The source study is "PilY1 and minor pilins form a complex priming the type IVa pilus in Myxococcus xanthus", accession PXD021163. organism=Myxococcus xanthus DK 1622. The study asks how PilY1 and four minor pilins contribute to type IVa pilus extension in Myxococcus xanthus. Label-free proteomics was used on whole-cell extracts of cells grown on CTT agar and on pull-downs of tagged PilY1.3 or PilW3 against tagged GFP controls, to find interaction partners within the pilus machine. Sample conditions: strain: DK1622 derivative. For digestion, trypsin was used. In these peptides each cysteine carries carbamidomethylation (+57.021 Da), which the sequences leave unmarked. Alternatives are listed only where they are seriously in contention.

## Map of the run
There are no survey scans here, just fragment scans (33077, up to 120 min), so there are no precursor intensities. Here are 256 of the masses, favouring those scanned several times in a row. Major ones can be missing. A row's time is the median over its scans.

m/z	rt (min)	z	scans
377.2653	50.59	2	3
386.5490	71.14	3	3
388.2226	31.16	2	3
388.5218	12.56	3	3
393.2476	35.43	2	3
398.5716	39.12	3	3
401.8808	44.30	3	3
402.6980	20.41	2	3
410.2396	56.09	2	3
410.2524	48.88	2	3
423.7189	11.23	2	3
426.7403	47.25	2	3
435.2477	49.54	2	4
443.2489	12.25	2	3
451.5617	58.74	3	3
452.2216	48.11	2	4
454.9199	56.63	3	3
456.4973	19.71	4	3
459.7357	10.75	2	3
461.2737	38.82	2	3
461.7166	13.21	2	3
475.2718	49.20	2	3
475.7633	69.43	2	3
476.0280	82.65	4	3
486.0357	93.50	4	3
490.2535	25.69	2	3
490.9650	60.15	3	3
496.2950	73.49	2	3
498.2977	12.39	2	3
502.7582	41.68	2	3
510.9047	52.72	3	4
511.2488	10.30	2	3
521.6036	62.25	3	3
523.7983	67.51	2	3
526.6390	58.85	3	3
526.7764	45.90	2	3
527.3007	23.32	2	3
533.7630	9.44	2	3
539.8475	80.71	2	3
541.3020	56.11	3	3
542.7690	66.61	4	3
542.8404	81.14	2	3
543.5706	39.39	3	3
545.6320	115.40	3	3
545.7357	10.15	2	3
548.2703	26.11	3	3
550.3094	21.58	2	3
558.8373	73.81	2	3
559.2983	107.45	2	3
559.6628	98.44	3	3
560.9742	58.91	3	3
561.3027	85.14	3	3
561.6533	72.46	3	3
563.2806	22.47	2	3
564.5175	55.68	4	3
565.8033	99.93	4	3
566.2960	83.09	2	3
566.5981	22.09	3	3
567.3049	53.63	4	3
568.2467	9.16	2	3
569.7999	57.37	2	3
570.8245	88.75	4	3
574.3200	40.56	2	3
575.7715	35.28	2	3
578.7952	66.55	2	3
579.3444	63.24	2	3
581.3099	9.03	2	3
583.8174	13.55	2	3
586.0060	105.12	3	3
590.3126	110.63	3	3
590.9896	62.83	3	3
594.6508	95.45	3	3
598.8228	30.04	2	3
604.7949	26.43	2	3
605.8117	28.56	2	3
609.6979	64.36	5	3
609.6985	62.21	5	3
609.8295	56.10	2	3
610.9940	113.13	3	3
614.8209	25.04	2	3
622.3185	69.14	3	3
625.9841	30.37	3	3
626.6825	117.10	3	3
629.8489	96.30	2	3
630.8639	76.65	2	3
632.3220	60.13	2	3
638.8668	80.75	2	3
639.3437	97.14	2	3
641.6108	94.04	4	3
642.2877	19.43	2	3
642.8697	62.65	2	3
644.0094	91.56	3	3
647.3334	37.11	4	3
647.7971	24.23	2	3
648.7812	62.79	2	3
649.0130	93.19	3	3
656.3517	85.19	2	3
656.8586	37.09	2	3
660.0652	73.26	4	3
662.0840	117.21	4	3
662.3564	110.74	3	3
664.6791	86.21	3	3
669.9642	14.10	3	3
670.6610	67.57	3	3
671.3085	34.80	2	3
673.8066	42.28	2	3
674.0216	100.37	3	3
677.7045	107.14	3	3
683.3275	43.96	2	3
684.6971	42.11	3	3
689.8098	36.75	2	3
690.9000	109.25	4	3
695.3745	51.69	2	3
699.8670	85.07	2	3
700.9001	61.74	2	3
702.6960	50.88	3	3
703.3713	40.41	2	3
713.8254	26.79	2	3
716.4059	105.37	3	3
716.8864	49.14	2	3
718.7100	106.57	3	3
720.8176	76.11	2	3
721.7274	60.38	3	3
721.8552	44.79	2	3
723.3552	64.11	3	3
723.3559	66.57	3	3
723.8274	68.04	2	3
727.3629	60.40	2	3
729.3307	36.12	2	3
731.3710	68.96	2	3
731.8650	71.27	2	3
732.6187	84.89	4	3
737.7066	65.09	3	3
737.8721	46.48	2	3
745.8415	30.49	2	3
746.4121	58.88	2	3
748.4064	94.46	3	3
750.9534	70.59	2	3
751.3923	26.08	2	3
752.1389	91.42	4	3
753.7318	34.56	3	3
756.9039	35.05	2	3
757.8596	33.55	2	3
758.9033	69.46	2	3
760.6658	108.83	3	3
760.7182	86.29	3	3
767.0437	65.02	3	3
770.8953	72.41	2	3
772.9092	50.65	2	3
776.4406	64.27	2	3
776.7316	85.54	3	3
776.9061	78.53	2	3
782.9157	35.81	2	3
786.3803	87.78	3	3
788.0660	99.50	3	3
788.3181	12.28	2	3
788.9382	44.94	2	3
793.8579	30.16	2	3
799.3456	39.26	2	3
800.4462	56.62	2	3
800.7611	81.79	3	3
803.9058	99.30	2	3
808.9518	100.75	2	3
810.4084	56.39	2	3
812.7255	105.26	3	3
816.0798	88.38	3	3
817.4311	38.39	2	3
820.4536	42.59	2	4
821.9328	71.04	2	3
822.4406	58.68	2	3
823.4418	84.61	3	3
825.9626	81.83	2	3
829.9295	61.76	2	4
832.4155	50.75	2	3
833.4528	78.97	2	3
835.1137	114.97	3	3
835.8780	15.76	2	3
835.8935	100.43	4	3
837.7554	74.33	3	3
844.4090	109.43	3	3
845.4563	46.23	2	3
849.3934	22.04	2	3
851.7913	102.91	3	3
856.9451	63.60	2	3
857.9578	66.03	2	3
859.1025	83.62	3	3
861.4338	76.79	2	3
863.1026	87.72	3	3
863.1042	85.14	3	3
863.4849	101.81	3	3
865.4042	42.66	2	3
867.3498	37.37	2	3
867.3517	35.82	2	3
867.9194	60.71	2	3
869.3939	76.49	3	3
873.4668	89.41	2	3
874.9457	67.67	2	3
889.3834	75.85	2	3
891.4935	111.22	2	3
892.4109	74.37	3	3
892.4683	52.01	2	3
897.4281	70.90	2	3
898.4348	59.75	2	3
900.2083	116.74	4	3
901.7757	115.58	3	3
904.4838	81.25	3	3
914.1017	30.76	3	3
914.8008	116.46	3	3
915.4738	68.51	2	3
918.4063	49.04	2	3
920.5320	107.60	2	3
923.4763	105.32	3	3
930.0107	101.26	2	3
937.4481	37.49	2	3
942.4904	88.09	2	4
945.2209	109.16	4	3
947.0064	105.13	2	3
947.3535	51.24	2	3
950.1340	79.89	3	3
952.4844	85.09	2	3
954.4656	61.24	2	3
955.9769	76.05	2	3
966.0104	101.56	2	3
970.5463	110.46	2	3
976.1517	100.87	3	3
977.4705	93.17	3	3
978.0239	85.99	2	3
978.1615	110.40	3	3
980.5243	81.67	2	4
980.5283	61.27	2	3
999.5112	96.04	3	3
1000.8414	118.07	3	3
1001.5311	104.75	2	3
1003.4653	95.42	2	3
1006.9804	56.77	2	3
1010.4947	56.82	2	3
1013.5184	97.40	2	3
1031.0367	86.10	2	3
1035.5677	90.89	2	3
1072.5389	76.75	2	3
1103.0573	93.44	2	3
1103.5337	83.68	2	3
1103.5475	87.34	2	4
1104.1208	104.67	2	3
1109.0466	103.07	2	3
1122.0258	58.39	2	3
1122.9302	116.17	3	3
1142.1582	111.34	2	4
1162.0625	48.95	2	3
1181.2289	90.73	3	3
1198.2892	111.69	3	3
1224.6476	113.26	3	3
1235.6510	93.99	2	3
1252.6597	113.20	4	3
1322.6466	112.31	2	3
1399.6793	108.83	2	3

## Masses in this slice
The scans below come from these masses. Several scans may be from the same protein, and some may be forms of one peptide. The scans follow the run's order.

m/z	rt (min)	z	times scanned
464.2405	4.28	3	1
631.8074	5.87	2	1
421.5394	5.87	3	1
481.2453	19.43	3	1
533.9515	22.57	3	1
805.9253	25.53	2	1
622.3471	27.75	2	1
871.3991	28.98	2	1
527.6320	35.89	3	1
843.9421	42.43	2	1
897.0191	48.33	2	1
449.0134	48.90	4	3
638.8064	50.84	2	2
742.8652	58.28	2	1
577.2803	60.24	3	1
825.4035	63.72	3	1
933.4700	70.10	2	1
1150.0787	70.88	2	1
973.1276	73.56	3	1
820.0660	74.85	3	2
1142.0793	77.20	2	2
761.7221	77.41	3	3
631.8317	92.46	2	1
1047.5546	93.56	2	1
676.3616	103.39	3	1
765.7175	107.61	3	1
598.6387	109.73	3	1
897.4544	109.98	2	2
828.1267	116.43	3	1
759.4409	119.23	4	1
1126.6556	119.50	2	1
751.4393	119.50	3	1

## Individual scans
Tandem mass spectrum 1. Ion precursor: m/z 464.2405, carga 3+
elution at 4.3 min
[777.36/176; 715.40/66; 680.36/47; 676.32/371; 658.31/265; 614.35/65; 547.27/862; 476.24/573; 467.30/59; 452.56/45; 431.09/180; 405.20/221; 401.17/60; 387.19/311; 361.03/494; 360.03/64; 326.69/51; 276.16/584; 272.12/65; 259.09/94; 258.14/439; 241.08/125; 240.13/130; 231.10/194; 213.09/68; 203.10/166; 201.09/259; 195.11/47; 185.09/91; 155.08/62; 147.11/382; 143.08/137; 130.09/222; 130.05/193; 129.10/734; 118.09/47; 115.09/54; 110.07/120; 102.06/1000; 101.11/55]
Assigned peaks: 147.11 y1 +K; 276.16 y2 +E; 405.20 y3 +E; 203.10 y3^2+; 476.24 y4 +A; 547.27 y5 +A; 676.32 y6 +E; 777.36 y7 +T; 129.10 b2^2+ +KK; 614.35 b5 +VEE; 715.40 b6 +T; 130.09 y1-NH3; 258.14 y2-H2O; 387.19 y3-H2O; 658.31 y6-H2O; 467.30 b4-H2O; 101.11 a1; 115.09 AA-CO internal; 143.08 AA internal; 201.09 EA internal; 213.09 ET-H2O internal; 231.10 ET internal; 241.08 EE-H2O internal; 259.09 EE internal; 272.12 EAA internal; 401.17 EAAE internal; 102.06 immonium E
Suggested sequence: KKVEETEAAEEK (confidence 0.99)
Protein: DNA topoisomerase 1 (topA, Q1D812)

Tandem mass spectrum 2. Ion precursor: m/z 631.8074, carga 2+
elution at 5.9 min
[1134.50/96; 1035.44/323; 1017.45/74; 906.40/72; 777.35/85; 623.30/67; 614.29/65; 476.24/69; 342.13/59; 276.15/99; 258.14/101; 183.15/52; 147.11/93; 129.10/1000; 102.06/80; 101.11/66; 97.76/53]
Relative to scan 1, the neutral mass is about 128.10 Da lighter. Shared peaks include that scan's y1, y2, y4 and y7.
Assigned peaks: 147.11 y1 +K; 276.15 y2 +E; 476.24 y4 +AE; 777.35 y7 +TEA; 906.40 y8 +E; 1035.44 y9 +E; 1134.50 y10 +V; 129.10 y1-H2O; 258.14 y2-H2O; 1017.45 y9-H2O; 101.11 a1; 623.30 precursor-NH3^2+; 102.06 immonium E
Suggested sequence: KVEETEAAEEK (confidence 0.99)
Protein: DNA topoisomerase 1 (topA, Q1D812)

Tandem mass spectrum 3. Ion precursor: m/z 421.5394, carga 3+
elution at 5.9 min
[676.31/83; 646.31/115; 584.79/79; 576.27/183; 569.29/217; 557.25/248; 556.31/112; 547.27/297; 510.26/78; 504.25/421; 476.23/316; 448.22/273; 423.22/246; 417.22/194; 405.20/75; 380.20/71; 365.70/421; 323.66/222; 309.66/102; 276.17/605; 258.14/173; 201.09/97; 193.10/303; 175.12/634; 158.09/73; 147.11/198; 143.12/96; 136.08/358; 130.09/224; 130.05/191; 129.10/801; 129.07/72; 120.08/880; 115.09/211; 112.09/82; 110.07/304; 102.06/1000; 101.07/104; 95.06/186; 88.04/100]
Compared with scan 1, this peptide measures about 128.10 Da lighter. Recurring here: that scan's y1, y3, y4, y5 and y6.
Assigned peaks: 147.11 y1 +K; 405.20 y3 +EE; 476.23 y4 +A; 547.27 y5 +A; 676.31 y6 +E; 129.10 y1-H2O; 130.09 y1-NH3; 258.14 y2-H2O; 569.29 b5-H2O; 102.06 immonium E
Suggested sequence: KVEETEAAEEK (confidence 0.90)
Protein: DNA topoisomerase 1 (topA, Q1D812)

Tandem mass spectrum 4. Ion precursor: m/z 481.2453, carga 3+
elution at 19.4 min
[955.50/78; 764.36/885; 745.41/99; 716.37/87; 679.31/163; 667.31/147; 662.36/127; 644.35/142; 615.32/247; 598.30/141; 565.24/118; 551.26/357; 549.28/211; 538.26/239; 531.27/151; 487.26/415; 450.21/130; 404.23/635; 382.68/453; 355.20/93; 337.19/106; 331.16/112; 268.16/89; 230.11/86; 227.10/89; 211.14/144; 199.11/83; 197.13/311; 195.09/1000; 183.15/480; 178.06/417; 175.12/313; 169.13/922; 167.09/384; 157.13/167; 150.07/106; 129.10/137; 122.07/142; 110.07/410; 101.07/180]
Assigned peaks: 175.12 y1 +R; 404.23 y4 +GTA; 551.26 y5 +M(ox); 679.31 y6 +Q; 195.09 b2 +GH; 549.28 b6; 662.36 b7 +L; 487.26 y5-CH4SO; 331.16 y6-H2O^2+; 716.37 y7-CH4SO; 615.32 y12-H2O^2+; 531.27 b6-H2O; 644.35 b7-H2O; 745.41 b8-H2O; 167.09 a2; 183.15 PI-CO internal; 211.14 PI internal; 230.11 TQ internal; 268.16 PIG internal; 355.20 PIGS internal; 101.07 immonium Q; 110.07 immonium H
Suggested sequence: GHPIGSLTQM(ox)GTAR (confidence 0.99)
Protein: Myo-inositol-1-phosphate synthase (MXAN_0452, Q1DF51)

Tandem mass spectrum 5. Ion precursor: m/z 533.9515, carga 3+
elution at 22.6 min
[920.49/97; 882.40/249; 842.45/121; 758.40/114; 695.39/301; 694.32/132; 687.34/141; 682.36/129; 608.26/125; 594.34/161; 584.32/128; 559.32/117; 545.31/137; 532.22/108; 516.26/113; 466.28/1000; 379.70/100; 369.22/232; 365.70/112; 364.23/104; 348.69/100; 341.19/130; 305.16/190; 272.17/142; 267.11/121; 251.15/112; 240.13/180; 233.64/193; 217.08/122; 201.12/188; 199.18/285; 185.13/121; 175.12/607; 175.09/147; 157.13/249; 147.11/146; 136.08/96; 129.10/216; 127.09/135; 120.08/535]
Assigned peaks: 175.12 y1 +R; 272.17 y2 +P; 369.22 y3 +P; 466.28 y4 +P; 233.64 y4^2+; 594.34 y5 +Q; 695.39 y6 +T; 842.45 y7 +F; 687.34 y11^2+; 364.23 b3 +LLH; 758.40 b6 +EQH; 379.70 b6^2+; 199.18 a2; 251.15 LH internal; 267.11 HE internal; 120.08 immonium F
Suggested sequence: LLHEQHFTQPPPR (confidence 0.99)
Protein: DNA topoisomerase 1 (topA, Q1D812)

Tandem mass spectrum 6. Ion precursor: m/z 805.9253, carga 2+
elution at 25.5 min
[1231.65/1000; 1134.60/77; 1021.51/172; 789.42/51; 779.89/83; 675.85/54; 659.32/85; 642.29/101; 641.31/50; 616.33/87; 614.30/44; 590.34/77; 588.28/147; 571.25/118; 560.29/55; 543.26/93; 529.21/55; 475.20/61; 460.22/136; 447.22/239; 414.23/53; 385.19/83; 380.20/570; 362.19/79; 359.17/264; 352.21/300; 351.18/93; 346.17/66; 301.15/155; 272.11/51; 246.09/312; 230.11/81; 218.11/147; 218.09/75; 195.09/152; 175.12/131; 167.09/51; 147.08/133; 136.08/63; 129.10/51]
Assigned peaks: 175.12 y1 +R; 1021.51 y10; 1134.60 y11 +I; 1231.65 y12 +P; 616.33 y12^2+; 380.20 b4; 590.34 b6 +PI; 675.85 y13-H2O^2+; 362.19 b4-H2O; 352.21 a4; 167.09 GH-CO internal; 195.09 GH internal; 230.11 TQ internal
Suggested sequence: GKGHPIGSLTQMGTAR (confidence 0.90)
Protein: Myo-inositol-1-phosphate synthase (MXAN_0452, Q1DF51)

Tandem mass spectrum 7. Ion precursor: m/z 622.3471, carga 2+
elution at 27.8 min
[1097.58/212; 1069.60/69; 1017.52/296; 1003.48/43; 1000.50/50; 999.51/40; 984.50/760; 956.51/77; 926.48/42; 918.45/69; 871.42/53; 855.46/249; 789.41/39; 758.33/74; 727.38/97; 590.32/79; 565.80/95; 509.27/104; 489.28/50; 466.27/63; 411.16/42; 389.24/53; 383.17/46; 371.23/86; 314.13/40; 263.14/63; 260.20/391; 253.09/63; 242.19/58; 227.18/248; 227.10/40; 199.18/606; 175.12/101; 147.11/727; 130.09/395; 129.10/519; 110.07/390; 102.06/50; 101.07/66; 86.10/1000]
Assigned peaks: 147.11 y1 +K; 260.20 y2 +I; 389.24 y3 +E; 789.41 y6 +RED; 918.45 y7 +E; 1017.52 y8 +V; 509.27 y8^2+; 565.80 y9^2+ +I; 227.18 b2 +LI; 855.46 b7; 984.50 b8 +E; 1097.58 b9 +I; 129.10 y1-H2O; 130.09 y1-NH3; 242.19 y2-H2O; 371.23 y3-H2O; 999.51 y8-H2O; 1000.50 y8-NH3; 199.18 a2; 956.51 a8; 86.10 immonium L/I; 102.06 immonium E
Suggested sequence: LIVEREDEIK (confidence 0.99)
Protein: DNA topoisomerase 1 (topA, Q1D812)

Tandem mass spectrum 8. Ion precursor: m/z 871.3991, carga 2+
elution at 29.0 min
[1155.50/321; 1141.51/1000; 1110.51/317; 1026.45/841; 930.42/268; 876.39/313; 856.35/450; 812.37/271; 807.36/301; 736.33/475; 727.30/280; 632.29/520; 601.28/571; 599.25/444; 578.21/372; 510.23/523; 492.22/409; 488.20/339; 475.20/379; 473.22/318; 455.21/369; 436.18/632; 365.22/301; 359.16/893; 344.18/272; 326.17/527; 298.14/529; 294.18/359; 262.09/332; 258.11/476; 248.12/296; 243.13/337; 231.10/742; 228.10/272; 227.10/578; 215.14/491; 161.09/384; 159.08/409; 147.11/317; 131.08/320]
Assigned peaks: 161.09 y2 +AA; 248.12 y3 +S; 632.29 y7; 930.42 y11; 1141.51 y14 +PGG; 243.13 b2 +EI; 344.18 b3 +T; 473.22 b4 +E; 601.28 b5 +Q; 812.37 b8 +PGG; 1110.51 b12; 1026.45 y13-H2O; 326.17 b3-H2O; 455.21 b4-H2O; 215.14 a2; 298.14 PEA internal; 359.16 TEQ internal
Suggested sequence: EITEQPGGPGGSPEASSAA (confidence 0.90)
Protein: DNA topoisomerase 1 (topA, Q1D812)

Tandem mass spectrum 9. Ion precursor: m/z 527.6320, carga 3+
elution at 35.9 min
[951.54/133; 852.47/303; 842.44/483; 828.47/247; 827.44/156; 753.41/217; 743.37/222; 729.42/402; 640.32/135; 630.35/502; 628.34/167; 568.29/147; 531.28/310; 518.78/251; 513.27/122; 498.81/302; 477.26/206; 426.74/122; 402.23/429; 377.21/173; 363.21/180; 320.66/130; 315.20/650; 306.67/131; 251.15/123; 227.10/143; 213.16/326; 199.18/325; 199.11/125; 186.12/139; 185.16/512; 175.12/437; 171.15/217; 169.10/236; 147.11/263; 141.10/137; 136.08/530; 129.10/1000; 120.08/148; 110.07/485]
Assigned peaks: 147.11 y1 +K; 315.20 y3 +PA; 402.23 y4 +S; 531.28 y5 +E; 630.35 y6 +V; 729.42 y7 +V; 828.47 y8 +V; 186.12 b2 +GK; 477.26 b5 +GPH; 640.32 b6 +Y; 320.66 b6^2+; 753.41 b7 +L; 377.21 b7^2+; 852.47 b8 +V; 426.74 b8^2+; 951.54 b9 +V; 129.10 y1-H2O; 513.27 y5-H2O; 169.10 b2-NH3; 185.16 LV-CO internal; 213.16 LV internal; 110.07 immonium H; 136.08 immonium Y
Suggested sequence: GKGPHYLVVVESPAK (confidence 0.99)
Protein: DNA topoisomerase 1 (topA, Q1D812)

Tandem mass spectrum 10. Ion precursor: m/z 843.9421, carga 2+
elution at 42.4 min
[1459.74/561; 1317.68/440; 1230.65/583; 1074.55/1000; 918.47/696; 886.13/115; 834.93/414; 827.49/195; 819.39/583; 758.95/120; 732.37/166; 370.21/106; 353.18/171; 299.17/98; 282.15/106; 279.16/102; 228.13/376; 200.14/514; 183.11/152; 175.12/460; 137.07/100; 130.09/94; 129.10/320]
Assigned peaks: 175.12 y1 +R; 732.37 y8; 819.39 y9 +S; 918.47 y10 +V; 1074.55 y12 +GV; 1230.65 y14 +GV; 1317.68 y15 +S; 1459.74 y17 +AA; 228.13 b2 +QV; 299.17 b3 +A; 370.21 b4 +A; 282.15 b3-NH3; 353.18 b4-NH3; 200.14 a2; 834.93 precursor-H2O^2+
Suggested sequence: QVAASGVGVVSGAASGVDR (confidence 0.99)
Protein: DNA topoisomerase 1 (topA, Q1D812)

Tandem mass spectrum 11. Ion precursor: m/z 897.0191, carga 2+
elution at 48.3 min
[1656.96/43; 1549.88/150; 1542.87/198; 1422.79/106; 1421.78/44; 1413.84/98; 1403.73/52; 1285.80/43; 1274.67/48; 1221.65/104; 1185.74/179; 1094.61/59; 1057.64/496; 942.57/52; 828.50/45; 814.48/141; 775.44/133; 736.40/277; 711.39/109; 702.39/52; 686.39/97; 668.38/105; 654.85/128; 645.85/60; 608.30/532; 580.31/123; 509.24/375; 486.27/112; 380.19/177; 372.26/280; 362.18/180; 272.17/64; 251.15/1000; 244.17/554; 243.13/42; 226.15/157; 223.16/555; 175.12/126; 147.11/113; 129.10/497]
Assigned peaks: 147.11 y1 +K; 244.17 y2 +P; 372.26 y3 +K; 1057.64 y9; 1185.74 y10 +K; 1413.84 y12 +EV; 828.50 y14^2+ +LE; 251.15 b2 +HL; 380.19 b3 +E; 509.24 b4 +E; 608.30 b5 +V; 736.40 b6 +K; 654.85 b11^2+; 1421.78 b12 +I; 711.39 b12^2+; 1549.88 b13 +K; 775.44 b13^2+; 129.10 y1-H2O; 226.15 y2-H2O; 942.57 y8-H2O; 362.18 b3-H2O; 645.85 b11-H2O^2+; 702.39 b12-H2O^2+; 223.16 a2; 580.31 a5; 243.13 LE internal; 486.27 PFLQ internal; 686.39 PFLQSI internal
Suggested sequence: HLEEVKPFLQSIKPK (confidence 0.99)
Protein: Myo-inositol-1-phosphate synthase (MXAN_0452, Q1DF51)

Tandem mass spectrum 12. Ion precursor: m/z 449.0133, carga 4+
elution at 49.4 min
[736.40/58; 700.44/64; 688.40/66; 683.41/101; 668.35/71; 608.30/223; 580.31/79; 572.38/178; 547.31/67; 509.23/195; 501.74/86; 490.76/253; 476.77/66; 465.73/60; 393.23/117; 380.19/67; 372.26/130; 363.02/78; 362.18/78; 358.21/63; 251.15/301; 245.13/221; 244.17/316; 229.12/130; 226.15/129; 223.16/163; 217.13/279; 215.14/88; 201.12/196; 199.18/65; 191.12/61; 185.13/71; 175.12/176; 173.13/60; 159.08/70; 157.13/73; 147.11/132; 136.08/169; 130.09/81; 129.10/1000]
Same neutral mass as scan 11, in a different charge state. Recurring here: scan 11's b2, b3, b4, b5, b6, y1, y2 and y3.
Assigned peaks: 147.11 y1 +K; 244.17 y2 +P; 372.26 y3 +K; 572.38 y5 +SI; 700.44 y6 +Q; 251.15 b2 +HL; 380.19 b3 +E; 509.23 b4 +E; 608.30 b5 +V; 736.40 b6 +K; 490.76 b8^2+ +PF; 547.31 b9^2+ +L; 129.10 y1-H2O; 130.09 y1-NH3; 226.15 y2-H2O; 683.41 y6-NH3; 362.18 b3-H2O; 223.16 a2; 580.31 a5; 173.13 SI-CO internal; 201.12 SI internal; 217.13 PF-CO internal; 229.12 EV internal; 245.13 PF internal; 358.21 PFL internal
Suggested sequence: HLEEVKPFLQSIKPK (confidence 0.99)
Protein: Myo-inositol-1-phosphate synthase (MXAN_0452, Q1DF51)

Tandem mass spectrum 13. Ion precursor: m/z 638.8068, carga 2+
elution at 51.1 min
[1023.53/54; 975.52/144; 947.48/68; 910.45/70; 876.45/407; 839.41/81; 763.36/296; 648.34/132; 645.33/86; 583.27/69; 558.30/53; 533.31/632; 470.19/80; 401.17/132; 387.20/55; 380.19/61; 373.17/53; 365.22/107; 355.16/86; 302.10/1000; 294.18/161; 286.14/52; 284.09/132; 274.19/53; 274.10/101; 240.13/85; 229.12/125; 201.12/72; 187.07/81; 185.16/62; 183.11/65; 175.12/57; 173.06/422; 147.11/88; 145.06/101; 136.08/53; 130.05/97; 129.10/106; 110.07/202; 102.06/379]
Assigned peaks: 147.11 y1 +K; 294.18 y2 +F; 365.22 y3 +A; 533.31 y5 +PA; 648.34 y6 +D; 763.36 y7 +D; 876.45 y8 +L; 975.52 y9 +V; 173.06 b2 +DG; 302.10 b3 +E; 401.17 b4 +V; 129.10 y1-H2O; 284.09 b3-H2O; 145.06 a2; 274.10 a3; 373.17 a4; 187.07 GE internal; 201.12 EV-CO internal; 229.12 EV internal; 240.13 PAA internal; 286.14 GEV internal; 355.16 DPAA internal; 387.20 PAAF internal; 102.06 immonium E
Suggested sequence: DGEVLDDPAAFK (confidence 0.99)
Protein: Myo-inositol-1-phosphate synthase (MXAN_0452, Q1DF51)
Probable co-eluting peptide: ELHALTQVLAGHGANVER, 3+, precursor 639.01. Ions: 175.12 y1; 380.19 b3; 645.33 y6; 839.41 y8; 910.45 y9; 1023.53 y10

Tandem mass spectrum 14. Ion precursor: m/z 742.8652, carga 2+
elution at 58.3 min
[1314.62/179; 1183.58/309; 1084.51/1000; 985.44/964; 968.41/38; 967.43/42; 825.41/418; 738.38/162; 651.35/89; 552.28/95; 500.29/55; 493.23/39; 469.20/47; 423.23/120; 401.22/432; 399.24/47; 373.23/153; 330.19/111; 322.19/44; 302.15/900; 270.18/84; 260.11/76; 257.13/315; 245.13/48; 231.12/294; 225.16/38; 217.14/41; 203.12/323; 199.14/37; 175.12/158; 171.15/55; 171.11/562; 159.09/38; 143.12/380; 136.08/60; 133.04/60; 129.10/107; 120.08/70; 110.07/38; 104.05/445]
Assigned peaks: 175.12 y1 +R; 322.19 y2 +F; 423.23 y3 +T; 552.28 y4 +E; 651.35 y5 +V; 738.38 y6 +S; 825.41 y7 +S; 985.44 y8 +C; 493.23 y8^2+; 1084.51 y9 +V; 1183.58 y10 +V; 1314.62 y11 +M; 171.11 b2 +AV; 302.15 b3 +M; 401.22 b4 +V; 500.29 b5 +V; 967.43 y8-H2O; 968.41 y8-NH3; 143.12 a2; 373.23 a4; 171.15 VV-CO internal; 199.14 VV internal; 203.12 VM-CO internal; 231.12 VM internal; 260.11 VC internal; 330.19 VMV internal; 104.05 immonium M; 120.08 immonium F; 133.04 immonium C(cam)
Suggested sequence: AVMVVCSSVETFR (confidence 0.99)
Protein: Myo-inositol-1-phosphate synthase (MXAN_0452, Q1DF51)

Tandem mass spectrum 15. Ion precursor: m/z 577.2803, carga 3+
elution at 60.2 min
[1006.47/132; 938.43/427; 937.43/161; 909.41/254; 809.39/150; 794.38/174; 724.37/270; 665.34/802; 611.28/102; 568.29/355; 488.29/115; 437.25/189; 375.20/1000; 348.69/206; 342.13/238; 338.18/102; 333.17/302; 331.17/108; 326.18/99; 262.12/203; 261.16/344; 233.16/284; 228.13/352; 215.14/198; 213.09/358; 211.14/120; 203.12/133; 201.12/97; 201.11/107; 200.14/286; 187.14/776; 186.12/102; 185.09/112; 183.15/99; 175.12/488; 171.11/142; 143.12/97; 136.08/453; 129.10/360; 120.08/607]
Assigned peaks: 175.12 y1 +R; 338.18 y2 +Y; 437.25 y3 +V; 568.29 y4 +M; 665.34 y5 +P; 333.17 y5^2+; 794.38 y6 +E; 909.41 y7 +D; 1006.47 y8 +P; 611.28 b5; 724.37 b6 +L; 342.13 PDE internal; 120.08 immonium F; 136.08 immonium Y
Suggested sequence: YGKDFLPDEPMVYR (confidence 0.99)
Protein: DNA topoisomerase 1 (topA, Q1D812)

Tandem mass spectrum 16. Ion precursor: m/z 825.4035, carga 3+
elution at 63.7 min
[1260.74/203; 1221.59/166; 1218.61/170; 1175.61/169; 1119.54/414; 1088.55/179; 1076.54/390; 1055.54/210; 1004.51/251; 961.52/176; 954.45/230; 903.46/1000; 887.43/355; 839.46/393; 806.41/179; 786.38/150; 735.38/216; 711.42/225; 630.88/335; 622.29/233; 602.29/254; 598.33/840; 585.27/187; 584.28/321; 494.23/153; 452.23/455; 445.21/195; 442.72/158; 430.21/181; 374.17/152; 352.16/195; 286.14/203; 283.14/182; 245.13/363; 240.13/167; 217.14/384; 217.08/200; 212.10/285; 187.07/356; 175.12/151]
Assigned peaks: 494.23 y4; 622.29 y5 +Q; 735.38 y6 +L; 806.41 y7 +A; 903.46 y8 +P; 452.23 y8^2+; 1004.51 y9 +T; 1119.54 y10 +D; 1218.61 y11 +V; 187.07 b2 +EG; 286.14 b3 +V; 786.38 b8; 887.43 b9 +T; 839.46 y8-CH4SO; 1055.54 y10-CH4SO; 283.14 PNA internal; 602.29 PFANAT internal
Suggested sequence: EGVPFANATPNASVDTPALQEM(ox)AK (confidence 0.99)
Protein: Myo-inositol-1-phosphate synthase (MXAN_0452, Q1DF51)

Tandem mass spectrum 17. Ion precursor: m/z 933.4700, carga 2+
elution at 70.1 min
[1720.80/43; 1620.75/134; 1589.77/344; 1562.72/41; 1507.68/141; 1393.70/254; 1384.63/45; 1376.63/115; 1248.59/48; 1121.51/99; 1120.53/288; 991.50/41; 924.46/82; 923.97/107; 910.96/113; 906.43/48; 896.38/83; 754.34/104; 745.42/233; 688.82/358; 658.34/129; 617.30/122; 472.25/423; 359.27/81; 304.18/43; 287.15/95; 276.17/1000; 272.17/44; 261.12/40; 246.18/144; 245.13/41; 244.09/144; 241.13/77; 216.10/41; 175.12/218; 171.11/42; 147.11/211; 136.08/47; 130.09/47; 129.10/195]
Assigned peaks: 147.11 y1 +K; 246.18 y2 +V; 359.27 y3 +L; 304.18 b2 +FR; 617.30 b5 +PTD; 1376.63 b12; 688.82 b12^2+; 1507.68 b13 +M; 754.34 b13^2+; 1620.75 b14 +L; 129.10 y1-H2O; 130.09 y1-NH3; 287.15 b2-NH3; 924.46 precursor-H2O^2+
Suggested sequence: FRPTDLGNMTNEMLVK (confidence 0.90)
Protein: DNA topoisomerase 1 (topA, Q1D812)
Probable co-eluting peptide: TRVDGTFEVDLLGADTR, 2+, precursor 932.98. Ions: 175.12 y1; 276.17 y2; 472.25 b4; 745.42 y7; 906.43 b8; 1120.53 b10; 1393.70 y13

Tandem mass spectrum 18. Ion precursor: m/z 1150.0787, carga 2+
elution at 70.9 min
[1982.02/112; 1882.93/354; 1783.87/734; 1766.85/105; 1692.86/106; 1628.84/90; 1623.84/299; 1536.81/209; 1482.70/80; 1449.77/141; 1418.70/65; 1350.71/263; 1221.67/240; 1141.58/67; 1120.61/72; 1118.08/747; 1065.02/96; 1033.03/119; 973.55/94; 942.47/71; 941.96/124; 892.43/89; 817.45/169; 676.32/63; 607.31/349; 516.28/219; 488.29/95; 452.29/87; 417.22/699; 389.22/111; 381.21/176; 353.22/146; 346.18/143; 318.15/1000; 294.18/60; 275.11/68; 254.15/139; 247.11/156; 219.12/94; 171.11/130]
Assigned peaks: 294.18 y2 +FK; 381.21 y3 +S; 607.31 y5 +PE; 817.45 y7 +PL; 973.55 y8 +R; 1120.61 y9 +F; 1221.67 y10 +T; 1350.71 y11 +E; 1449.77 y12 +V; 1536.81 y13 +S; 1623.84 y14 +S; 1783.87 y15 +C; 892.43 y15^2+; 1882.93 y16 +V; 941.96 y16^2+; 1982.02 y17 +V; 1065.02 y18^2+ +M(ox); 171.11 b2 +AV; 318.15 b3 +M(ox); 417.22 b4 +V; 516.28 b5 +V; 676.32 b6 +C; 1482.70 b13; 1692.86 b15 +PL; 1766.85 y15-NH3; 1033.03 y18-CH4SO^2+; 254.15 b3-CH4SO; 353.22 b4-CH4SO; 452.29 b5-CH4SO; 1418.70 b13-CH4SO; 1628.84 b15-CH4SO; 389.22 a4; 488.29 a5; 1118.08 precursor-CH4SO^2+; 1141.58 precursor-NH3^2+; 219.12 VM(ox)-CO internal; 247.11 VM(ox) internal; 346.18 VM(ox)V internal
Suggested sequence: AVM(ox)VVCSSVETFRPLPESFK (confidence 0.99)
Protein: Myo-inositol-1-phosphate synthase (MXAN_0452, Q1DF51)

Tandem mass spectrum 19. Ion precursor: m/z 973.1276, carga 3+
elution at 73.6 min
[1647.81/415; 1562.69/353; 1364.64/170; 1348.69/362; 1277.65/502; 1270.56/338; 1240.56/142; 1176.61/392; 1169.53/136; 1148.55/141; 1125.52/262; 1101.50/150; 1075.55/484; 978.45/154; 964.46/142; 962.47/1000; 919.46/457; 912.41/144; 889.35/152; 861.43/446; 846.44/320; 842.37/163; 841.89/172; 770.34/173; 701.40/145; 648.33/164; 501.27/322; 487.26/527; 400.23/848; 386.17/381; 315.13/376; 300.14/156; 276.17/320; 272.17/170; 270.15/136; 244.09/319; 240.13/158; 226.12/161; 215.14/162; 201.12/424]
Assigned peaks: 400.23 y4; 487.26 y5 +S; 701.40 y7 +TL; 861.43 y8 +C; 962.47 y9 +T; 1075.55 y10 +L; 1176.61 y11 +T; 1277.65 y12 +T; 1348.69 y13 +A; 1647.81 y16 +PAM; 244.09 b2 +QD; 315.13 b3 +A; 386.17 b4 +A; 770.34 b8; 912.41 b10 +AA; 1270.56 b13 +QET; 201.12 LS internal; 215.14 TL internal; 226.12 GPA internal; 240.13 AAP internal; 270.15 TPA internal; 300.14 PAM internal
Suggested sequence: QDAAPSAEAAQETPAMATTLTCTLSGPAR (confidence 0.98)
Protein: Extracellular protease domain protein (MXAN_6539, Q1CY62)

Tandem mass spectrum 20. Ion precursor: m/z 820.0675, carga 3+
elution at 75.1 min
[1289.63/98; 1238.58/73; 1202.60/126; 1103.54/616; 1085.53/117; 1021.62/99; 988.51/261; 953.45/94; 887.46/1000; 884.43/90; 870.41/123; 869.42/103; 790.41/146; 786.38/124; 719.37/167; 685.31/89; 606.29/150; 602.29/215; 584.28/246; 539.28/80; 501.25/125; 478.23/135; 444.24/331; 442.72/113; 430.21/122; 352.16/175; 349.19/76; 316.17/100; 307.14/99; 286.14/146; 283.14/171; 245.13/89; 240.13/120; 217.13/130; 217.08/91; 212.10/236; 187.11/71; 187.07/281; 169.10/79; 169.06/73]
Relative to scan 16, the neutral mass is about 16.01 Da lighter. Recurring here: that scan's b2, b3 and b8. Moved by the same mass: scan 16's y4 to 478.23, y5 to 606.29, y6 to 719.37, y7 to 790.41, y8 to 887.46.
Assigned peaks: 349.19 y3 +MAK; 478.23 y4 +E; 606.29 y5 +Q; 719.37 y6 +L; 790.41 y7 +A; 887.46 y8 +P; 444.24 y8^2+; 988.51 y9 +T; 1103.54 y10 +D; 1202.60 y11 +V; 1289.63 y12 +S; 187.07 b2 +EG; 286.14 b3 +V; 786.38 b8; 1085.53 y10-H2O; 169.06 b2-H2O; 869.42 b9-H2O; 1238.58 b13-H2O; 169.10 PA internal; 187.11 SV internal; 212.10 PN internal; 217.08 DT internal; 217.13 PF-CO internal; 245.13 PF internal; 283.14 PNA internal; 316.17 PFA internal; 430.21 PFAN internal; 501.25 PFANA internal; 539.28 PALQE internal; 602.29 PFANAT internal
Suggested sequence: EGVPFANATPNASVDTPALQEMAK (confidence 0.99)
Protein: Myo-inositol-1-phosphate synthase (MXAN_0452, Q1DF51)

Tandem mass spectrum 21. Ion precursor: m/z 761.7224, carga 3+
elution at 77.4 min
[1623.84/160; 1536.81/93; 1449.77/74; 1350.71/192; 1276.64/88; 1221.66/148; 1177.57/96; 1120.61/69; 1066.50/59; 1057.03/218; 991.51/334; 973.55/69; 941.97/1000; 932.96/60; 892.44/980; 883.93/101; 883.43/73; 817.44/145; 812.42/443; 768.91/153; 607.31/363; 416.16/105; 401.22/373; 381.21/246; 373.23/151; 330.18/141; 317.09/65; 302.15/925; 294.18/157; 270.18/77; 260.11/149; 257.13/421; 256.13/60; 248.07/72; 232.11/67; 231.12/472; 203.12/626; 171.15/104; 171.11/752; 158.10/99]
Compared with scan 18, the neutral mass is about 16.00 Da lighter. Shared peaks include that scan's y9, y10, y11, y12, y13, y14, y15^2+ and y16^2+. Moved by the same mass, divided by the ion's charge: scan 18's b3 to 302.15, b4 to 401.22, y18^2+ to 1057.03.
Assigned peaks: 294.18 y2 +FK; 381.21 y3 +S; 607.31 y5 +PE; 817.44 y7 +PL; 973.55 y8 +R; 1120.61 y9 +F; 1221.66 y10 +T; 1350.71 y11 +E; 1449.77 y12 +V; 1536.81 y13 +S; 768.91 y13^2+; 1623.84 y14 +S; 812.42 y14^2+; 892.44 y15^2+ +C; 941.97 y16^2+ +V; 991.51 y17^2+ +V; 1057.03 y18^2+ +M; 171.11 b2 +AV; 302.15 b3 +M; 401.22 b4 +V; 883.43 y15-H2O^2+; 883.93 y15-NH3^2+; 932.96 y16-H2O^2+; 373.23 a4; 203.12 VM-CO internal; 231.12 VM internal; 248.07 CS internal; 260.11 VC internal; 330.18 VMV internal
Suggested sequence: AVMVVCSSVETFRPLPESFK (confidence 0.99)
Protein: Myo-inositol-1-phosphate synthase (MXAN_0452, Q1DF51)

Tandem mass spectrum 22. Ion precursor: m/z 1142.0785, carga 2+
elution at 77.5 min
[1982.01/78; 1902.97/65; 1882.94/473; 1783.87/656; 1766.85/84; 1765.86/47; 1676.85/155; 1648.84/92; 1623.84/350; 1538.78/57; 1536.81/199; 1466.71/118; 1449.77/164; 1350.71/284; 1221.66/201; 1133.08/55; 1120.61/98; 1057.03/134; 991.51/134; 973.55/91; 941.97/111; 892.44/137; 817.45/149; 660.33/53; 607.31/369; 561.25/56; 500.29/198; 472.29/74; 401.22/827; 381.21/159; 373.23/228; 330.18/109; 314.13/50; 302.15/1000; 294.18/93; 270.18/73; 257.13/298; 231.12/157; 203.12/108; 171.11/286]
Same neutral mass as scan 21, at another charge and at about the same time. The peaks in common include that scan's y11, y12, y13, y14, y15^2+, y16^2+, y17^2+ and y18^2+.
Assigned peaks: 294.18 y2 +FK; 381.21 y3 +S; 607.31 y5 +PE; 817.45 y7 +PL; 973.55 y8 +R; 1120.61 y9 +F; 1221.66 y10 +T; 1350.71 y11 +E; 1449.77 y12 +V; 1536.81 y13 +S; 1623.84 y14 +S; 1783.87 y15 +C; 892.44 y15^2+; 1882.94 y16 +V; 941.97 y16^2+; 1982.01 y17 +V; 991.51 y17^2+; 1057.03 y18^2+ +M; 171.11 b2 +AV; 302.15 b3 +M; 401.22 b4 +V; 500.29 b5 +V; 660.33 b6 +C; 1466.71 b13; 1676.85 b15 +PL; 1765.86 y15-H2O; 1766.85 y15-NH3; 373.23 a4; 472.29 a5; 1133.08 precursor-H2O^2+; 203.12 VM-CO internal; 231.12 VM internal; 314.13 PES internal; 330.18 VMV internal
Suggested sequence: AVMVVCSSVETFRPLPESFK (confidence 0.99)
Protein: Myo-inositol-1-phosphate synthase (MXAN_0452, Q1DF51)

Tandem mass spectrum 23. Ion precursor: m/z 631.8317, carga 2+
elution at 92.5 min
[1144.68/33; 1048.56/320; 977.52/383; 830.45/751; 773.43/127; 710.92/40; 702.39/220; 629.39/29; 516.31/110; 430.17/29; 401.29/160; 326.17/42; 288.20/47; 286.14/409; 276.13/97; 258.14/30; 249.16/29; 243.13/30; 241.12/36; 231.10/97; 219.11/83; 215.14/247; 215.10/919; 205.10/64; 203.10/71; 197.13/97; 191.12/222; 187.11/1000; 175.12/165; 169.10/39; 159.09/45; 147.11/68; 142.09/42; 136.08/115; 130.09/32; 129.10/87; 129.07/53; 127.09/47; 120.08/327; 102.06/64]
Assigned peaks: 175.12 y1 +R; 288.20 y2 +I; 401.29 y3 +I; 516.31 y4 +D; 702.39 y5 +W; 773.43 y6 +A; 830.45 y7 +G; 977.52 y8 +F; 1048.56 y9 +A; 215.10 b2 +DV; 286.14 b3 +A; 187.11 a2; 258.14 a3; 129.07 GA internal; 191.12 AF-CO internal; 205.10 FG internal; 219.11 AF internal; 276.13 AFG internal; 430.17 GAWD internal; 120.08 immonium F; 159.09 immonium W
Suggested sequence: DVAFGAWDIIR (confidence 0.99)
Protein: Myo-inositol-1-phosphate synthase (MXAN_0452, Q1DF51)

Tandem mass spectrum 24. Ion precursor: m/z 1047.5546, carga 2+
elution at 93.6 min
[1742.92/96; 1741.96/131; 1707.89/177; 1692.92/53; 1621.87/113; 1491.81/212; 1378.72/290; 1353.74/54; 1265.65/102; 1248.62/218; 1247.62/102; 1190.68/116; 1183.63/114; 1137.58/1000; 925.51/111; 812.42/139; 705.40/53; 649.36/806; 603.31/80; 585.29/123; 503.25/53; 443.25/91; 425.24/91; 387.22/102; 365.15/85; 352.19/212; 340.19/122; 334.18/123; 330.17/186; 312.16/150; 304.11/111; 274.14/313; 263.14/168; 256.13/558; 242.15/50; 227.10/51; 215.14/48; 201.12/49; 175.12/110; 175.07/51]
Assigned peaks: 649.36 y5; 812.42 y6 +Y; 925.51 y7 +L; 1137.58 y9 +PD; 1265.65 y10 +Q; 1378.72 y11 +L; 1491.81 y12 +I; 1707.89 y14 +DT; 175.07 b2 +SS; 274.14 b3 +V; 387.22 b4 +L; 603.31 b6 +DT; 1247.62 y10-H2O; 1248.62 y10-NH3; 256.13 b3-H2O; 585.29 b6-H2O; 215.14 TI internal; 227.10 PE internal; 242.15 LQ internal; 312.16 LDT-H2O internal; 330.17 LDT internal; 340.19 PEL internal; 443.25 LDTI internal; 503.25 LYPE internal
Suggested sequence: SSVLDTILQPDLYPELYK (confidence 0.99)
Protein: Myo-inositol-1-phosphate synthase (MXAN_0452, Q1DF51)

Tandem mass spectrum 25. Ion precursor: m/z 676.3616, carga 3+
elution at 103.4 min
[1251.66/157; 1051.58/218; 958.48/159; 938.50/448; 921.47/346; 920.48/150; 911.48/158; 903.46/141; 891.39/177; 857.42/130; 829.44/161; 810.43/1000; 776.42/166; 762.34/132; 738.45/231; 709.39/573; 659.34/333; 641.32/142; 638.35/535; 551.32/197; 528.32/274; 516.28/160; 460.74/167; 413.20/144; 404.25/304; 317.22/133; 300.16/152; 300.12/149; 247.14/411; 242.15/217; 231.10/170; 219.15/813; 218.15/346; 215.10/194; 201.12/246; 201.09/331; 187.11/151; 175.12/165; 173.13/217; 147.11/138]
Assigned peaks: 147.11 y1 +K; 218.15 y2 +A; 317.22 y3 +V; 404.25 y4 +S; 551.32 y5 +F; 638.35 y6 +S; 709.39 y7 +A; 810.43 y8 +T; 938.50 y9 +Q; 1051.58 y10 +L; 1251.66 y12 +AE; 247.14 b2 +VF; 776.42 b7; 201.12 y2-NH3; 920.48 y9-H2O; 921.47 y9-NH3; 460.74 y9-H2O^2+; 659.34 b6-H2O; 829.44 b8-H2O; 958.48 b9-H2O; 219.15 a2; 187.11 SV internal; 201.09 AE internal; 231.10 TE internal; 242.15 LQ internal; 300.16 VAE internal
Suggested sequence: VFTESLVAELQTASFSVAK (confidence 0.99)
Protein: DNA topoisomerase 1 (topA, Q1D812)

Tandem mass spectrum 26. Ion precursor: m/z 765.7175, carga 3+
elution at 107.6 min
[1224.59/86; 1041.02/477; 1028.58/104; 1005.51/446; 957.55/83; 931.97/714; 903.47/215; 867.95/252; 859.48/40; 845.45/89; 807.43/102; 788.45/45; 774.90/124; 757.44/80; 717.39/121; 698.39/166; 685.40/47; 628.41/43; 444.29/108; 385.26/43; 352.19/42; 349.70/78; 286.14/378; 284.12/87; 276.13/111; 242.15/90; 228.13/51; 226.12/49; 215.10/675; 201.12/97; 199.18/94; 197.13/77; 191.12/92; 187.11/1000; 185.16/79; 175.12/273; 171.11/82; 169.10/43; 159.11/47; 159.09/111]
Against scan 23, this peptide measures about 1032.48 Da heavier. Recurring here: that scan's b2, b3 and y1.
Assigned peaks: 175.12 y1 +R; 444.29 y4 +VAV; 807.43 y7 +AYE; 717.39 y12^2+; 774.90 y13^2+ +D; 867.95 y14^2+ +W; 903.47 y15^2+ +A; 931.97 y16^2+ +G; 1005.51 y17^2+ +F; 1041.02 y18^2+ +A; 215.10 b2 +DV; 286.14 b3 +A; 187.11 a2; 171.11 VA internal; 276.13 AFG internal; 159.09 immonium W
Suggested sequence: DVAFGAWDIIREDAYEVAVR (confidence 0.99)
Protein: Myo-inositol-1-phosphate synthase (MXAN_0452, Q1DF51)

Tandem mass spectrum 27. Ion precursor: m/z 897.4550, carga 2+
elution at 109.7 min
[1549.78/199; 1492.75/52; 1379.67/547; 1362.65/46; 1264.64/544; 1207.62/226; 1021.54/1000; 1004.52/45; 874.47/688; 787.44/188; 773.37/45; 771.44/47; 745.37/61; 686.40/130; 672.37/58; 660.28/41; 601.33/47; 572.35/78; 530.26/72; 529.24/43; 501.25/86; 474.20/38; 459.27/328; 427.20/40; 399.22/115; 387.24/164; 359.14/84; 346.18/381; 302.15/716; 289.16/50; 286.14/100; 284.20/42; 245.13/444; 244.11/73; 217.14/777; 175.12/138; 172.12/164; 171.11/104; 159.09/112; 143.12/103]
Assigned peaks: 175.12 y1 +R; 289.16 y2 +N; 346.18 y3 +G; 459.27 y4 +L; 572.35 y5 +I; 686.40 y6 +N; 787.44 y7 +T; 874.47 y8 +S; 1021.54 y9 +F; 1207.62 y10 +W; 1264.64 y11 +G; 1379.67 y12 +D; 1492.75 y13 +L; 1549.78 y14 +G; 245.13 b2 +ML; 302.15 b3 +G; 530.26 b5 +LD; 773.37 b7 +GW; 1004.52 y9-NH3; 1362.65 y12-NH3; 217.14 a2; 745.37 a7; 143.12 LG-CO internal; 171.11 LG internal; 244.11 GW internal; 284.20 LGL internal; 286.14 GLD internal; 359.14 DGW internal; 399.22 LGLD internal; 159.09 immonium W
Suggested sequence: MLGLDGWFSTNILGNR (confidence 0.99)
Protein: Myo-inositol-1-phosphate synthase (MXAN_0452, Q1DF51)

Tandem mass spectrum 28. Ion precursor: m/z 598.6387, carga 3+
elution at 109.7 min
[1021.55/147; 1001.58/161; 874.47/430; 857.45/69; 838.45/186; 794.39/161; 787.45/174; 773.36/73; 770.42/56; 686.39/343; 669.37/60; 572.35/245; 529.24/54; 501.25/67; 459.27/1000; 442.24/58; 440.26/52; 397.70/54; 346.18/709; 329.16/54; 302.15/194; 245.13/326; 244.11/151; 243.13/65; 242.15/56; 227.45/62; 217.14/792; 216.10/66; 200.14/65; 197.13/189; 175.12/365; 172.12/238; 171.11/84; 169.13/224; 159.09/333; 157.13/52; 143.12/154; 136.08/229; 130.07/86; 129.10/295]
The same neutral mass as scan 27, at another charge and at about the same time. Shared peaks include that scan's y1, y3, y4, y5, y6, y7, y8 and y9.
Assigned peaks: 175.12 y1 +R; 346.18 y3 +GN; 459.27 y4 +L; 572.35 y5 +I; 686.39 y6 +N; 787.45 y7 +T; 874.47 y8 +S; 1021.55 y9 +F; 245.13 b2 +ML; 302.15 b3 +G; 773.36 b7; 329.16 y3-NH3; 442.24 y4-NH3; 669.37 y6-NH3; 770.42 y7-NH3; 857.45 y8-NH3; 217.14 a2; 143.12 LG-CO internal; 171.11 LG internal; 216.10 TN internal; 244.11 GW internal; 159.09 immonium W
Suggested sequence: MLGLDGWFSTNILGNR (confidence 0.99)
Protein: Myo-inositol-1-phosphate synthase (MXAN_0452, Q1DF51)

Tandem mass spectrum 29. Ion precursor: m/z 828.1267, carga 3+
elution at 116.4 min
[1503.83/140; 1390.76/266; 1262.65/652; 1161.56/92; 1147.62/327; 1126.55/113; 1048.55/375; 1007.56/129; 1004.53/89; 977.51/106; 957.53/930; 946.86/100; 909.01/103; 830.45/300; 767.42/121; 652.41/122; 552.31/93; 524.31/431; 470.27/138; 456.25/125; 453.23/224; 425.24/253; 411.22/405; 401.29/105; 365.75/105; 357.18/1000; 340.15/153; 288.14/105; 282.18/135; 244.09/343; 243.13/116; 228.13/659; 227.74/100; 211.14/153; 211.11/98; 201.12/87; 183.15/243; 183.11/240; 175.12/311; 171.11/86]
Compared with scan 23, the neutral mass is about 1219.71 Da heavier. Shared peaks include that scan's y1, y3, y7, y8 and y9.
Assigned peaks: 175.12 y1 +R; 401.29 y3 +II; 830.45 y7; 977.51 y8 +F; 1048.55 y9 +A; 1147.62 y10 +V; 1262.65 y11 +D; 1390.76 y12 +K; 1503.83 y13 +L; 909.01 y16^2+ +LAE; 957.53 y17^2+ +P; 228.13 b2 +LN; 357.18 b3 +E; 470.27 b4 +L; 211.11 b2-NH3; 340.15 b3-NH3; 453.23 b4-NH3; 171.11 VA internal; 183.15 PL-CO internal; 211.14 PL internal; 243.13 EL internal; 244.09 NE internal; 282.18 PLA internal; 411.22 PLAE internal; 456.25 NELV internal; 524.31 PLAEL internal; 652.41 PLAELK internal
Suggested sequence: LNELVPLAELKDVAFGAWDIIR (confidence 0.99)
Protein: Myo-inositol-1-phosphate synthase (MXAN_0452, Q1DF51)

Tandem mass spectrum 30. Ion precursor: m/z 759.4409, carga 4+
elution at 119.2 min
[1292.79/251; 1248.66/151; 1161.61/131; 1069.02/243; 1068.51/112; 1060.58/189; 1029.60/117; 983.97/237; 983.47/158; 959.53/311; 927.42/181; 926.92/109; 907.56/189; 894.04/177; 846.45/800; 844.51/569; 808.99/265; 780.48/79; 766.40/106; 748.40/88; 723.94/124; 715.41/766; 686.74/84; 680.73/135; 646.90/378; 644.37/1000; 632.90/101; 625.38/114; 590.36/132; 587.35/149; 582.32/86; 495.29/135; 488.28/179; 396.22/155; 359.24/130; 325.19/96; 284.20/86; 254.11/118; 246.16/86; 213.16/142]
Assigned peaks: 246.16 y2 +AR; 359.24 y3 +L; 488.28 y4 +E; 587.35 y5 +V; 644.37 y6 +G; 715.41 y7 +A; 846.45 y8 +M; 959.53 y9 +L; 1060.58 y10 +T; 1248.66 y12 +ST; 590.36 b12^2+; 1292.79 b13 +I; 646.90 b13^2+; 723.94 b15^2+ +PG; 780.48 b16^2+ +L; 808.99 b17^2+ +G; 844.51 b18^2+ +A; 894.04 b19^2+ +V; 625.38 b20^3+ +S; 1029.60 b22-H2O^2+; 213.16 VL internal; 284.20 LAV internal; 325.19 PGLG internal; 396.22 PGLGA internal; 495.29 PGLGAV internal; 582.32 PDGKLA internal
Suggested sequence: SVAKPDGKLAVLIPGLGAVSTTLMAGVELAR (confidence 0.99)
Protein: Myo-inositol-1-phosphate synthase (MXAN_0452, Q1DF51)

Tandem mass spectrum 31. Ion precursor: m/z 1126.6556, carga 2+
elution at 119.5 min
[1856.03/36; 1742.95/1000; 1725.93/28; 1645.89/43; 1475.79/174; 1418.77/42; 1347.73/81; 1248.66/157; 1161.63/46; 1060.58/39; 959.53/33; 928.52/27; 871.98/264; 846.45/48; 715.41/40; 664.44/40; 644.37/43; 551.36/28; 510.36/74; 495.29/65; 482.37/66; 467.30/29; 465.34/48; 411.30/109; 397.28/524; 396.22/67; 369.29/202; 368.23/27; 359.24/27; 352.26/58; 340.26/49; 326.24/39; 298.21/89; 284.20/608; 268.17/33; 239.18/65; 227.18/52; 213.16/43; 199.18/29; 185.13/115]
Compared with scan 30, this peptide measures about 782.44 Da lighter. The peaks in common include that scan's y3, y6, y7, y8, y9, y10 and y12. Moved by the same mass: that scan's b13 to 510.36 (b5 here).
Assigned peaks: 359.24 y3 +LAR; 644.37 y6 +GVE; 715.41 y7 +A; 846.45 y8 +M; 959.53 y9 +L; 1060.58 y10 +T; 1161.63 y11 +T; 1248.66 y12 +S; 1347.73 y13 +V; 1418.77 y14 +A; 1475.79 y15 +G; 1645.89 y17 +GL; 1742.95 y18 +P; 871.98 y18^2+; 1856.03 y19 +I; 928.52 y19^2+; 185.13 b2 +LA; 284.20 b3 +V; 397.28 b4 +L; 510.36 b5 +I; 664.44 b7 +PG; 1725.93 y18-NH3; 369.29 a4; 482.37 a5; 199.18 LI-CO internal; 213.16 VL internal; 227.18 LI internal; 268.17 IPG internal; 326.24 VLI internal; 396.22 PGLGA internal; 495.29 PGLGAV internal
Suggested sequence: LAVLIPGLGAVSTTLMAGVELAR (confidence 0.99)
Protein: Myo-inositol-1-phosphate synthase (MXAN_0452, Q1DF51)

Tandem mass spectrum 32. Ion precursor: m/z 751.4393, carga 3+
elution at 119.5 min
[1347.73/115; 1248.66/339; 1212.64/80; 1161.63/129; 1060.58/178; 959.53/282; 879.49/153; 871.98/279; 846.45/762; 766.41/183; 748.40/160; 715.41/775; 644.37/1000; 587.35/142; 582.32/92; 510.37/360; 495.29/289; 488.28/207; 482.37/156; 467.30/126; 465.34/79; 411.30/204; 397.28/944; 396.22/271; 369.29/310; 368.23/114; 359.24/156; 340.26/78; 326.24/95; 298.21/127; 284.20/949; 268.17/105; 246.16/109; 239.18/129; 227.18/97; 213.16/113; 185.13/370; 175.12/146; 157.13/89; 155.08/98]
The same neutral mass as scan 31, in a different charge state and at about the same time. Recurring here: that scan's y7, y8, y9, y10, y11, y12, y13 and y18^2+.
Assigned peaks: 175.12 y1 +R; 246.16 y2 +A; 359.24 y3 +L; 488.28 y4 +E; 587.35 y5 +V; 644.37 y6 +G; 715.41 y7 +A; 846.45 y8 +M; 959.53 y9 +L; 1060.58 y10 +T; 1161.63 y11 +T; 1248.66 y12 +S; 1347.73 y13 +V; 871.98 y18^2+; 185.13 b2 +LA; 284.20 b3 +V; 397.28 b4 +L; 510.37 b5 +I; 157.13 a2; 369.29 a4; 482.37 a5; 155.08 PG internal; 213.16 VL internal; 227.18 LI internal; 268.17 IPG internal; 326.24 VLI internal; 396.22 PGLGA internal; 495.29 PGLGAV internal
Suggested sequence: LAVLIPGLGAVSTTLMAGVELAR (confidence 0.99)
Protein: Myo-inositol-1-phosphate synthase (MXAN_0452, Q1DF51)

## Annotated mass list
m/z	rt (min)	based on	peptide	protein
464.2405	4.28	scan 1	KKVEETEAAEEK	topA
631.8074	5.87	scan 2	KVEETEAAEEK	topA
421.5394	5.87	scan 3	KVEETEAAEEK	topA
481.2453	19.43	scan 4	GHPIGSLTQM(ox)GTAR	Myo-inositol-1-phosphate synthase (Q1DF51)
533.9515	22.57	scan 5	LLHEQHFTQPPPR	topA
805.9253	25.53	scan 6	GKGHPIGSLTQMGTAR	Myo-inositol-1-phosphate synthase (Q1DF51)
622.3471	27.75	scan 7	LIVEREDEIK	topA
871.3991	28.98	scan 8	EITEQPGGPGGSPEASSAA	topA
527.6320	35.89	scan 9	GKGPHYLVVVESPAK	topA
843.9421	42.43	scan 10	QVAASGVGVVSGAASGVDR	topA
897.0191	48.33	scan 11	HLEEVKPFLQSIKPK	Myo-inositol-1-phosphate synthase (Q1DF51)
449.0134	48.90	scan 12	HLEEVKPFLQSIKPK	Myo-inositol-1-phosphate synthase (Q1DF51)
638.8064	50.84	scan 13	DGEVLDDPAAFK	Myo-inositol-1-phosphate synthase (Q1DF51)
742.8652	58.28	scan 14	AVMVVCSSVETFR	Myo-inositol-1-phosphate synthase (Q1DF51)
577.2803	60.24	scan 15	YGKDFLPDEPMVYR	topA
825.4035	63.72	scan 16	EGVPFANATPNASVDTPALQEM(ox)AK	Myo-inositol-1-phosphate synthase (Q1DF51)
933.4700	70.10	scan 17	FRPTDLGNMTNEMLVK	topA
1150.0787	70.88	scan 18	AVM(ox)VVCSSVETFRPLPESFK	Myo-inositol-1-phosphate synthase (Q1DF51)
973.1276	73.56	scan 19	QDAAPSAEAAQETPAMATTLTCTLSGPAR	Extracellular protease domain protein (Q1CY62)
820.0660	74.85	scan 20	EGVPFANATPNASVDTPALQEMAK	Myo-inositol-1-phosphate synthase (Q1DF51)
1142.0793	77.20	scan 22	AVMVVCSSVETFRPLPESFK	Myo-inositol-1-phosphate synthase (Q1DF51)
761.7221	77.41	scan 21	AVMVVCSSVETFRPLPESFK	Myo-inositol-1-phosphate synthase (Q1DF51)
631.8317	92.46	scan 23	DVAFGAWDIIR	Myo-inositol-1-phosphate synthase (Q1DF51)
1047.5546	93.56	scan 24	SSVLDTILQPDLYPELYK	Myo-inositol-1-phosphate synthase (Q1DF51)
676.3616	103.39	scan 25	VFTESLVAELQTASFSVAK	topA
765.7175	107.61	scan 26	DVAFGAWDIIREDAYEVAVR	Myo-inositol-1-phosphate synthase (Q1DF51)
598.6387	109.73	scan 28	MLGLDGWFSTNILGNR	Myo-inositol-1-phosphate synthase (Q1DF51)
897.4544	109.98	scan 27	MLGLDGWFSTNILGNR	Myo-inositol-1-phosphate synthase (Q1DF51)
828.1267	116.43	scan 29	LNELVPLAELKDVAFGAWDIIR	Myo-inositol-1-phosphate synthase (Q1DF51)
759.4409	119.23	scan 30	SVAKPDGKLAVLIPGLGAVSTTLMAGVELAR	Myo-inositol-1-phosphate synthase (Q1DF51)
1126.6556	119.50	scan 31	LAVLIPGLGAVSTTLMAGVELAR	Myo-inositol-1-phosphate synthase (Q1DF51)
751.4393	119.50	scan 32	LAVLIPGLGAVSTTLMAGVELAR	Myo-inositol-1-phosphate synthase (Q1DF51)

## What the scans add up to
- Scans 1, 2, 3, 5, 7, 8, 9, 10, 15, 17 and 25: 10 peptides of DNA topoisomerase 1 (topA, Q1D812). These scans cover residues 155-173, 393-404, 460-474, 633-642, 683-701, 783-796, 929-941, 982-997 and 1224-1242 of its 1242 residues.
- Scans 4, 6, 11, 12, 13, 14, 16, 18, 20, 21, 22, 23, 24, 26, 27, 28, 29, 30, 31 and 32: 14 peptides of Myo-inositol-1-phosphate synthase (MXAN_0452, Q1DF51). These scans cover residues 6-36, 38-53, 65-95, 103-117, 163-182, 211-234, 264-291 and 298-315 of its 444 residues.